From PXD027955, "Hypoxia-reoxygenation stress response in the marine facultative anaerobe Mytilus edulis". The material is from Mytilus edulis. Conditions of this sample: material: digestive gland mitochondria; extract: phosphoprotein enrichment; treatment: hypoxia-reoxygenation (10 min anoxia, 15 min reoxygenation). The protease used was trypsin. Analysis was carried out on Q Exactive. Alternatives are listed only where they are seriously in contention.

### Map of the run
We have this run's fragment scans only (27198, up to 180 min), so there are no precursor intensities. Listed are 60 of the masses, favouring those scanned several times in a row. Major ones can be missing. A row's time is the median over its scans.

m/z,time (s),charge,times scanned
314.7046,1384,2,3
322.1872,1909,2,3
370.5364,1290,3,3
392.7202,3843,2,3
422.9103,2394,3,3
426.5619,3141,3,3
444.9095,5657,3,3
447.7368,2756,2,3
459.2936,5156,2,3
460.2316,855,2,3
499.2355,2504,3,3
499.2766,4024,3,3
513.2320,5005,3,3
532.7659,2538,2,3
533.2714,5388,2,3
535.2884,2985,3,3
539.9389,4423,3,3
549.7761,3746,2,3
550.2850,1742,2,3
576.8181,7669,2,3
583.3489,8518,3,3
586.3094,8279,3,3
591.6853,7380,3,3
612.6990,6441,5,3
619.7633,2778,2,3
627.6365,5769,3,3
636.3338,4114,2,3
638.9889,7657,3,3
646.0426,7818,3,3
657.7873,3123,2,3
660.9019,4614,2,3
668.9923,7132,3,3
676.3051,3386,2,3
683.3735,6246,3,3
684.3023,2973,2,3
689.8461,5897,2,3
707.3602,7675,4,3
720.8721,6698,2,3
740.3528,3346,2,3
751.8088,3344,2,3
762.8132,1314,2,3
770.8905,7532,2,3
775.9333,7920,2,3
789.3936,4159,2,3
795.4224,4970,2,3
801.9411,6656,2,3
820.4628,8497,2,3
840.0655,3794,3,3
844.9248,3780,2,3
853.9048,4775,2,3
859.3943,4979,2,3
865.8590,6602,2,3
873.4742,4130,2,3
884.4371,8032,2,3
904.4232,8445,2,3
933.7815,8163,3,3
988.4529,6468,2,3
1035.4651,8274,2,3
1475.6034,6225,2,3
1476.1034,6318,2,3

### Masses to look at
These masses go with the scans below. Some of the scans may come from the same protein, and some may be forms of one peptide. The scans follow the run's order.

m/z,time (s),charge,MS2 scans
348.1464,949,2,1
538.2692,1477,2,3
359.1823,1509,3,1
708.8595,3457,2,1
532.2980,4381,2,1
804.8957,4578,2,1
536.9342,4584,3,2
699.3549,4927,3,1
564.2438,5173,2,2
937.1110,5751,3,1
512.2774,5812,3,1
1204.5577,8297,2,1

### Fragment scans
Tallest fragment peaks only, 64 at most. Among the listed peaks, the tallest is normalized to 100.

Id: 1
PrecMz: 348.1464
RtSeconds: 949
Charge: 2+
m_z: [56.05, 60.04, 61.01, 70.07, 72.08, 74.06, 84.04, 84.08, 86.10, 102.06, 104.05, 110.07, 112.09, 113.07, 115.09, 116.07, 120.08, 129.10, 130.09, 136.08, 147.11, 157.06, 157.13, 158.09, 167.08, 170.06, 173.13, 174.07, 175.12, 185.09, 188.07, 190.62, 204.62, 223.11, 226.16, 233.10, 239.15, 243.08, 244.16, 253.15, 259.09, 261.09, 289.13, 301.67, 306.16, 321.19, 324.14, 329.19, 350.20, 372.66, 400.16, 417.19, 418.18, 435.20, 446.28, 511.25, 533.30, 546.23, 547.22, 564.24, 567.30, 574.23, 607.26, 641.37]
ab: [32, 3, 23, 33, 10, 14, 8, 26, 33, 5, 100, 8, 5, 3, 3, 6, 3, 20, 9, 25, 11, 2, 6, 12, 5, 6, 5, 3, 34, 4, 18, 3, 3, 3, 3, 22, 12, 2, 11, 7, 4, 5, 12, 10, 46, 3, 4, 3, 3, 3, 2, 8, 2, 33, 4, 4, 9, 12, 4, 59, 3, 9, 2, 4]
Match: no confident match

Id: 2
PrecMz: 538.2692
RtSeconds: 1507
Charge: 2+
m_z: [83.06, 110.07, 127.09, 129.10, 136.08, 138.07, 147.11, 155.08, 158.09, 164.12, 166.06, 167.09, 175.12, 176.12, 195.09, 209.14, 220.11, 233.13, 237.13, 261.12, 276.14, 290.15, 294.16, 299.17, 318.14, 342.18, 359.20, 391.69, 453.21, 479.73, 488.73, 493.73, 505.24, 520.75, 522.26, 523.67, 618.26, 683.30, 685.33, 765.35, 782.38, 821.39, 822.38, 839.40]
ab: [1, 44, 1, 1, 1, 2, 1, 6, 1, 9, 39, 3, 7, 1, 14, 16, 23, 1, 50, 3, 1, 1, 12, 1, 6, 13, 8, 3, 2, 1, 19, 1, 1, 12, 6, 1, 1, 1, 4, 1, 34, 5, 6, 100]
Match: VHGPYYPSR (confidence 0.99)
From: ATPeF0F (MEDL_62104, A0A8S3V6D8)
Fragment assignments:
110.07  H immonium
127.09  internal GP-28
136.08  Y immonium
155.08  internal GP
158.09  y1-17
167.09  internal HG-28
175.12  y1
195.09  internal HG
209.14  a2
233.13  internal PY-28
237.13  b2
261.12  internal PY
276.14  b3-18
294.16  b3
318.14  internal GPY
342.18  y3-17
359.20  y3
391.69  y6(2+)
479.73  y8-18(2+)
488.73  y8(2+)
505.24  y4-17
522.26  y4
685.33  y5
765.35  y6-17
782.38  y6
821.39  y7-18
839.40  y7

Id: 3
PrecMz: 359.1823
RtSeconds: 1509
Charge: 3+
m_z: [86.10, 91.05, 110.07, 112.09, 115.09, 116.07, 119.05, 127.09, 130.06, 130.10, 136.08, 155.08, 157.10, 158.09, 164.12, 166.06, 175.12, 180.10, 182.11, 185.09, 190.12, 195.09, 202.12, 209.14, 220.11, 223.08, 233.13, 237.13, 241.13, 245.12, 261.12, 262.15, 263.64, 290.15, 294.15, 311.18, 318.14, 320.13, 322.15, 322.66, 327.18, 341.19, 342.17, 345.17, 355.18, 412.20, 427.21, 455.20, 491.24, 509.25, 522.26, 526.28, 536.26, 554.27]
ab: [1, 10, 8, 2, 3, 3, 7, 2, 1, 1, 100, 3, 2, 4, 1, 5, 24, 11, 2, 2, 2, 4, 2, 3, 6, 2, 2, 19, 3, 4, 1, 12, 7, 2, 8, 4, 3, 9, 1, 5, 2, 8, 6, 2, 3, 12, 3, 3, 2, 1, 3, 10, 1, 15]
Same neutral mass as scan 2, in a different charge state and at about the same time. Shared peaks include scan 2's b2, b3, y1 and y4.
Match: VHGPYYPSR (confidence 0.99)
From: ATPeF0F (MEDL_62104, A0A8S3V6D8)
Fragment assignments:
110.07  H immonium
112.09  R-17 immonium
127.09  internal GP-28
136.08  Y immonium
155.08  internal GP
157.10  internal PS-28
158.09  y1-17
175.12  y1
180.10  y3(2+)
185.09  internal PS
195.09  internal HG
209.14  a2
233.13  internal PY-28
237.13  b2
245.12  y2-17
261.12  internal PY
262.15  y2
294.15  b3
318.14  internal GPY
341.19  y3-18
342.17  y3-17
455.20  internal HGPY
522.26  y4
526.28  a5
536.26  b5-18
554.27  b5

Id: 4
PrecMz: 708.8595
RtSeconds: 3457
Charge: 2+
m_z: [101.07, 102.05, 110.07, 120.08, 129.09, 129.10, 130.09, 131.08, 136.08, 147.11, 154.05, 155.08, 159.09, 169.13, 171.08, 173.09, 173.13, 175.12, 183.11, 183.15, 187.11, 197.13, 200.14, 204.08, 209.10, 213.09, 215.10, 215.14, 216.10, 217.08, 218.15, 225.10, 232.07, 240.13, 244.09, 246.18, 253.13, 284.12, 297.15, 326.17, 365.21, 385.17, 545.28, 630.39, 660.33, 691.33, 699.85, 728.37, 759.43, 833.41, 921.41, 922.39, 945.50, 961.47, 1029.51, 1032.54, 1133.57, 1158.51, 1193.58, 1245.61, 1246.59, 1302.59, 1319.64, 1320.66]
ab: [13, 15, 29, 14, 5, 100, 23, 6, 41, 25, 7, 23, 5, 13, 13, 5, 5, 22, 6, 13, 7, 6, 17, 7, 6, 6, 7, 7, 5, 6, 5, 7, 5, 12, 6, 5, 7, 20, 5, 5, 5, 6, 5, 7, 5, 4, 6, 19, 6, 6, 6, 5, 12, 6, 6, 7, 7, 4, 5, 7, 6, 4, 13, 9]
Match: PGETSWENIQKK (confidence 0.99)
From: ATPeF0F (MEDL_62104, A0A8S3V6D8)
Fragment assignments:
101.07  Q immonium
102.05  E immonium
129.10  y1-18
130.09  y1-17
147.11  y1
155.08  b2
159.09  W immonium
284.12  b3
385.17  b4
630.39  y5
660.33  y11(2+)
699.85  parent-18(2+)
759.43  y6
945.50  y7
1032.54  y8
1133.57  y9
1245.61  y10-17
1319.64  y11

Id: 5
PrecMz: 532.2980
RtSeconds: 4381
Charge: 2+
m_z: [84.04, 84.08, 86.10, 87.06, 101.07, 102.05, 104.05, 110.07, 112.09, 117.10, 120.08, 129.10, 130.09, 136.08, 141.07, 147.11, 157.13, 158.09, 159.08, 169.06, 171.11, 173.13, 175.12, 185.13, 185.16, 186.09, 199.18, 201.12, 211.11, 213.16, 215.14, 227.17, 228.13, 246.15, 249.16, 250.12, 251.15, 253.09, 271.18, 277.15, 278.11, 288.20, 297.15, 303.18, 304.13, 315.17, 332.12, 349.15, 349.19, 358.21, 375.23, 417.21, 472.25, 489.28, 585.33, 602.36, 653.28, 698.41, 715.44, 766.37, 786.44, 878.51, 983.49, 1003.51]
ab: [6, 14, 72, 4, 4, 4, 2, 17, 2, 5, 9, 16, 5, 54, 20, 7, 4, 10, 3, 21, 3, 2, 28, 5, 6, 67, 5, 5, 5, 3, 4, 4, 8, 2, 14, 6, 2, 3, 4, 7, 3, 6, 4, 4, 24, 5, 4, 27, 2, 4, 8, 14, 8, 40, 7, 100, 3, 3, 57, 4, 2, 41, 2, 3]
Match: ANYLINSLR (confidence 0.99)
From: aldehyde dehydrogenase (NAD(+)) (MEDL_37064, A0A8S3T4E0)
Fragment assignments:
86.10  L/I immonium
87.06  N immonium
112.09  R-17 immonium
136.08  Y immonium
158.09  a2
169.06  b2-17
173.13  internal SL-28
175.12  y1
186.09  b2
199.18  internal LI-28
201.12  internal SL
227.17  internal LI
228.13  internal IN
249.16  internal YL-28
250.12  internal NY-28
271.18  y2-17
277.15  internal YL
278.11  internal NY
288.20  y2
297.15  internal INS-18
315.17  internal INS
332.12  b3-17
349.15  b3
358.21  y3-17
375.23  y3
472.25  y4-17
489.28  y4
585.33  y5-17
602.36  y5
698.41  y6-17
715.44  y6
878.51  y7

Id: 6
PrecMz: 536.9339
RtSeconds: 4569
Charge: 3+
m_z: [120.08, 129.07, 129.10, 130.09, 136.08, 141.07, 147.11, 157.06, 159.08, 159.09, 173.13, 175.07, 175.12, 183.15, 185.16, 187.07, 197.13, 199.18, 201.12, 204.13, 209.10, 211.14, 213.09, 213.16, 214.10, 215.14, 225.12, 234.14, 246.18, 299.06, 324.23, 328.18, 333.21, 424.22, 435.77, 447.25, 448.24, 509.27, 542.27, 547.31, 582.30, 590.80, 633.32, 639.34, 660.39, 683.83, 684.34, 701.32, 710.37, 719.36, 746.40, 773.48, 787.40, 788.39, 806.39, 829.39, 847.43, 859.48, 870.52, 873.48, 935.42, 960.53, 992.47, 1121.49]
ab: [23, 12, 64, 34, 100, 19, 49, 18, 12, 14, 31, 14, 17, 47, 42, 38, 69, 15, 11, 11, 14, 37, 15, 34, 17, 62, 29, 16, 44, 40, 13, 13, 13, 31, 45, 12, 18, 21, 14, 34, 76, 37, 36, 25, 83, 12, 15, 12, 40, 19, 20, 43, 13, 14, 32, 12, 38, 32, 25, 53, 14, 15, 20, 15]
Match: ELGEYGLHAYTEVK (confidence 0.99)
From: aldehyde dehydrogenase (NAD(+)) (MEDL_37064, A0A8S3T4E0)
Fragment assignments:
129.10  y1-18
130.09  y1-17
136.08  Y immonium
147.11  y1
215.14  a2
225.12  b2-18
246.18  y2
424.22  y7(2+)
509.27  y9(2+)
590.80  y10(2+)
639.34  y5
683.83  y12(2+)
684.34  y12(2+) 13C
710.37  y6
847.43  y7

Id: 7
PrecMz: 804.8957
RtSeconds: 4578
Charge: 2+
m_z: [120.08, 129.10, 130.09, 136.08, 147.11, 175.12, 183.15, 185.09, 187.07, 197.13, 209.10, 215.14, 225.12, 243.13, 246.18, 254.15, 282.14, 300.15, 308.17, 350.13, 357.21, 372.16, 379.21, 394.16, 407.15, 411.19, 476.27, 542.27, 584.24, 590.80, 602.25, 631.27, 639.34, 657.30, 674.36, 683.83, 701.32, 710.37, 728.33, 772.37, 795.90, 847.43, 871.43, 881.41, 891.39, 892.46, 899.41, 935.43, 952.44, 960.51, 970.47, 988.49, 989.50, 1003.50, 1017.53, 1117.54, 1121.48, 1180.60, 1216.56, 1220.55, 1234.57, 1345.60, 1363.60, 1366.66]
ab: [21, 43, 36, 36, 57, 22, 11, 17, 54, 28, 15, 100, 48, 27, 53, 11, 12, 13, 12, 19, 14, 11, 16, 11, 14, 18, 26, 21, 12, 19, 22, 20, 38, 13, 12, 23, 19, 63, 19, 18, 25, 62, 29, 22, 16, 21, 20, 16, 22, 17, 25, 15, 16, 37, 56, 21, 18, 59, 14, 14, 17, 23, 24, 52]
The same neutral mass as scan 6, at another charge and at about the same time. Shared peaks include scan 6's y1, y2, y5, y6, y7, y10(2+) and y12(2+).
Match: ELGEYGLHAYTEVK (confidence 0.99)
From: aldehyde dehydrogenase (NAD(+)) (MEDL_37064, A0A8S3T4E0)
Fragment assignments:
129.10  y1-18
130.09  y1-17
136.08  Y immonium
147.11  y1
187.07  internal GE
209.10  internal HA
215.14  a2
225.12  b2-18
243.13  b2
246.18  y2
282.14  b3-18
300.15  b3
308.17  internal GLH
350.13  internal GEY
357.21  y3-18
372.16  internal HAY
379.21  internal GLHA
394.16  internal YTE
407.15  internal GEYG
411.19  b4-18
476.27  y4
590.80  y10(2+)
631.27  b6-18
639.34  y5
683.83  y12(2+)
710.37  y6
795.90  parent-18(2+)
847.43  y7
871.43  a8
881.41  b8-18
899.41  b8
952.44  b9-18
960.51  y8
1017.53  y9
1180.60  y10
1216.56  b11-18
1234.57  b11
1345.60  b12-18
1363.60  b12
1366.66  y12

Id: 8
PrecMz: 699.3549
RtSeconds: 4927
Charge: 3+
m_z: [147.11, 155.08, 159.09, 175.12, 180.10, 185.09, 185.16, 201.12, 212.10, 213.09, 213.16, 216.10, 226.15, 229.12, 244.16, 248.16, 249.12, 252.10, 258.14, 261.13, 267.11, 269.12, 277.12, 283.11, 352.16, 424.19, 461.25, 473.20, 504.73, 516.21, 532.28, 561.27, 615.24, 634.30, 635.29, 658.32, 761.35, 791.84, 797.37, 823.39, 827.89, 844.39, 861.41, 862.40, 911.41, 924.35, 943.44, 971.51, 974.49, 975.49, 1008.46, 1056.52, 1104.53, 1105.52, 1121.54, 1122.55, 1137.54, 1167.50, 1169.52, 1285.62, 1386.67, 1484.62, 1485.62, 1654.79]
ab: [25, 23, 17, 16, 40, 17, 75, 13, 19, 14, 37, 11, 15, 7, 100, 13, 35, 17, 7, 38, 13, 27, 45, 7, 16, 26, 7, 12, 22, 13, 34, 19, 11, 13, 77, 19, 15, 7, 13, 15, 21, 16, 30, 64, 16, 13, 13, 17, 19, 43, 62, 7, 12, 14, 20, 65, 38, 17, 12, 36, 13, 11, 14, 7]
Match: no reliable match

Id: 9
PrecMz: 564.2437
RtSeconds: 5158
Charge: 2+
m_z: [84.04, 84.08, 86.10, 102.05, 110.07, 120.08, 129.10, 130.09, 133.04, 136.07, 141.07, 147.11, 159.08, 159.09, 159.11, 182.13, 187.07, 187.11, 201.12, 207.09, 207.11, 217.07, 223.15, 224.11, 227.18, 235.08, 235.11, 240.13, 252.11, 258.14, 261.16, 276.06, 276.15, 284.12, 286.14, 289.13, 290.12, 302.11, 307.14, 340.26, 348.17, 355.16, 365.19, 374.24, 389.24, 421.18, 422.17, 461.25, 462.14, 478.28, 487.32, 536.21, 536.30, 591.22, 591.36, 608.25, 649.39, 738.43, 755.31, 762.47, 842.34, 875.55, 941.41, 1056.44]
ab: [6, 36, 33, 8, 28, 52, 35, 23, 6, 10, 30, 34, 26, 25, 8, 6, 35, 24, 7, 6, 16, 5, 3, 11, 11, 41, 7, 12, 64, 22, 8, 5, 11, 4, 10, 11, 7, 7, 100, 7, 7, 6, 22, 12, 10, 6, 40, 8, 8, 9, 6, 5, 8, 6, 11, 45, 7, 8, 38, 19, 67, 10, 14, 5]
Match: ADVSFWDC(+57.02)K (confidence 0.99)
From: ATPeF0F (MEDL_62104, A0A8S3V6D8)
Fragment assignments:
84.08  K-17 immonium
120.08  F immonium
129.10  y1-18
130.09  y1-17
133.04  C(cam) immonium
147.11  y1
159.08  a2
159.09  W immonium
159.11  internal VS-28
187.07  b2
187.11  internal VS
207.11  internal SF-28
235.11  internal SF
258.14  a3
276.06  internal DC(+57.02)
286.14  b3
289.13  y2-18
290.12  y2-17
302.11  internal WD
307.14  y2
355.16  b4-18
421.18  internal SFW
422.17  y3
462.14  internal WDC(+57.02)
536.21  internal SFWD
591.22  y4-17
608.25  y4
755.31  y5
842.34  y6
941.41  y7
1056.44  y8
Probably co-isolated: NHILLFLEK [z=2] - b2 252.11, y2 276.15, b3 365.19, y3 389.24, b4 478.28, y4 536.30, b5 591.36, y5 649.39, b6 738.43, y6 762.47, y7 875.55

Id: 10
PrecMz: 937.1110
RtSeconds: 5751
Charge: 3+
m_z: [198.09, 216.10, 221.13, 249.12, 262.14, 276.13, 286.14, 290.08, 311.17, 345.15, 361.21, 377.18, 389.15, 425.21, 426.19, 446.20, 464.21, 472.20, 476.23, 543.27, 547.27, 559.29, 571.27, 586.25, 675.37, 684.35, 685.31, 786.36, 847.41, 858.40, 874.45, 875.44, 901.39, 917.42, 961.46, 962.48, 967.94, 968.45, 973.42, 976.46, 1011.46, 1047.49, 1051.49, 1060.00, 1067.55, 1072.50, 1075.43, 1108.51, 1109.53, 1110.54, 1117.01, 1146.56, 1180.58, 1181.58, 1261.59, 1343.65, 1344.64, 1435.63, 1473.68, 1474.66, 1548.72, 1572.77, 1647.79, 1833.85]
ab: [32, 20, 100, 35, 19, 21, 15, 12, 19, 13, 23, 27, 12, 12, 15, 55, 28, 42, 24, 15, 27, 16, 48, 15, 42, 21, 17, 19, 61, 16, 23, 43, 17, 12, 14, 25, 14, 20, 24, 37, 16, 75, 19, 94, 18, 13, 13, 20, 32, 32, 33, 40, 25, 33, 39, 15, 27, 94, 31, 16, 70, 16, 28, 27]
Match: TFQSINPSTGEVIC(+71.04)DVAEGDKADVDK (confidence 0.75)
From: aldehyde dehydrogenase (NAD(+)) (MEDL_37064, A0A8S3T4E0), if the peptide is right
Fragment assignments:
198.09  internal QS-18
216.10  internal QS
221.13  a2
249.12  b2
262.14  y2
276.13  internal FQ
286.14  internal PST
290.08  internal C(+71.04)D
361.21  y3
377.18  b3
389.15  internal C(+71.04)DV
446.20  b4-18
464.21  b4
472.20  internal PSTGE
476.23  y4
547.27  y5
559.29  b5-18
571.27  internal PSTGEV
675.37  y6
847.41  y8
858.40  b8-17
917.42  y17(2+)
967.94  y18(2+)
968.45  y18(2+) 13C
976.46  b9
1011.46  y19(2+)
1047.49  y10
1051.49  y20-17(2+)
1060.00  y20(2+)
1108.51  y21-17(2+)
1117.01  y21(2+)
1146.56  y11
1261.59  b12
1435.63  y13
1548.72  b14
1647.79  y15
1833.85  b17

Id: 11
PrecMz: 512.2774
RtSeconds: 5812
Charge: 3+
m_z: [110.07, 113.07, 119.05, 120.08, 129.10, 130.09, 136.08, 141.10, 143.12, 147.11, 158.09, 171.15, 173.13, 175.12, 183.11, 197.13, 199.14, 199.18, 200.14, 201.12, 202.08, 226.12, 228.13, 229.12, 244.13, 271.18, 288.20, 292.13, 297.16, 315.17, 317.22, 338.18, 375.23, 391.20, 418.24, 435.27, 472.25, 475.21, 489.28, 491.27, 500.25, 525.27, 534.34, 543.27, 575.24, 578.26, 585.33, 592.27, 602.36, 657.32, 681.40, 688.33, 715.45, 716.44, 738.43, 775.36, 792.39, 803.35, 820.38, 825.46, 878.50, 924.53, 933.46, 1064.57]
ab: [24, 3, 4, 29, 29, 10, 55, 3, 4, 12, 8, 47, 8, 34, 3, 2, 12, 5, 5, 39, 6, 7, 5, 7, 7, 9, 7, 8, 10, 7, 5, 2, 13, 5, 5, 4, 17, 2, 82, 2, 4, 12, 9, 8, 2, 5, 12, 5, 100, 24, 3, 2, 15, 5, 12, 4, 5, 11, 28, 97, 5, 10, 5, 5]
Compared with scan 5, this peptide measures about 471.23 Da heavier. Shared peaks include that scan's y1, y2, y3, y4, y5, y6 and y7. Shifted by that mass: scan 5's b2 to 657.32 (b6 here), b3 to 820.38 (b7 here).
Match: DLDKANYLINSLR (confidence 0.99)
From: aldehyde dehydrogenase (NAD(+)) (MEDL_37064, A0A8S3T4E0)
Fragment assignments:
136.08  Y immonium
158.09  y1-17
175.12  y1
200.14  internal KA
201.12  a2
202.08  internal NS
228.13  internal IN
229.12  b2
244.13  internal DK
271.18  y2-17
288.20  y2
315.17  internal DKA
375.23  y3
391.20  internal NYL
472.25  y4-17
489.28  y4
525.27  b5-18
543.27  b5
585.33  y5-17
602.36  y5
657.32  b6
715.45  y6
792.39  a7
803.35  b7-17
820.38  b7
878.50  y7
933.46  b8

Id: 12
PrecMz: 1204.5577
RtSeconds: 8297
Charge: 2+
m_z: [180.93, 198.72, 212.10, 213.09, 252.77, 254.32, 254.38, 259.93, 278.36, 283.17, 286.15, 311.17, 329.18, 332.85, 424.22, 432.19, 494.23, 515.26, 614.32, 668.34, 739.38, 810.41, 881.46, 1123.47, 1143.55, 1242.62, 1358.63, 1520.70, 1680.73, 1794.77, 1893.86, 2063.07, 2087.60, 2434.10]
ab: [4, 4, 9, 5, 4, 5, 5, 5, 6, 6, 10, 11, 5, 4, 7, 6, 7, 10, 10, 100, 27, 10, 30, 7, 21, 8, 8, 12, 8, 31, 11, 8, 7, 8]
Match: AGTVWVNC(+57.02)YDVFDAAAPFGGYK (confidence 0.99)
From: aldehyde dehydrogenase (NAD(+)) (MEDL_37064, A0A8S3T4E0)
Fragment assignments:
212.10  b3-18
286.15  internal VW
311.17  b4-18
329.18  b4
424.22  y4
515.26  b5
614.32  b6
668.34  y6
739.38  y7
810.41  y8
881.46  y9
1143.55  y11
1242.62  y12
1520.70  y14
1680.73  y15
1794.77  y16
1893.86  y17

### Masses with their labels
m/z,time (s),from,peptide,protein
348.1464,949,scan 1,unassigned,-
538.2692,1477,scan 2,VHGPYYPSR,ATPeF0F (A0A8S3V6D8)
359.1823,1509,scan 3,VHGPYYPSR,ATPeF0F (A0A8S3V6D8)
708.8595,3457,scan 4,PGETSWENIQKK,ATPeF0F (A0A8S3V6D8)
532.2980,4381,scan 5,ANYLINSLR,aldehyde dehydrogenase (NAD(+)) (A0A8S3T4E0)
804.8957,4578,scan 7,ELGEYGLHAYTEVK,aldehyde dehydrogenase (NAD(+)) (A0A8S3T4E0)
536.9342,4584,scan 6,ELGEYGLHAYTEVK,aldehyde dehydrogenase (NAD(+)) (A0A8S3T4E0)
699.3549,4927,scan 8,unassigned,-
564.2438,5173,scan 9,ADVSFWDC(+57.02)K,ATPeF0F (A0A8S3V6D8)
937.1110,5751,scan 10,TFQSINPSTGEVIC(+71.04)DVAEGDKADVDK (uncertain),"aldehyde dehydrogenase (NAD(+)) (A0A8S3T4E0), if the peptide is right"
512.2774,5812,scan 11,DLDKANYLINSLR,aldehyde dehydrogenase (NAD(+)) (A0A8S3T4E0)
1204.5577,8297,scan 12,AGTVWVNC(+57.02)YDVFDAAAPFGGYK,aldehyde dehydrogenase (NAD(+)) (A0A8S3T4E0)

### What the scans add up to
- Scans 2, 3, 4 and 9: 3 peptides of ATPeF0F (MEDL_62104, A0A8S3V6D8). These scans cover residues 65-76, 107-115 and 120-128 of its 199 residues.
- Scans 5, 6, 7, 11 and 12: 4 peptides of aldehyde dehydrogenase (NAD(+)) (MEDL_37064, A0A8S3T4E0). These scans cover residues 455-489 and 496-509 of its 520 residues. Scan 10 may belong here too.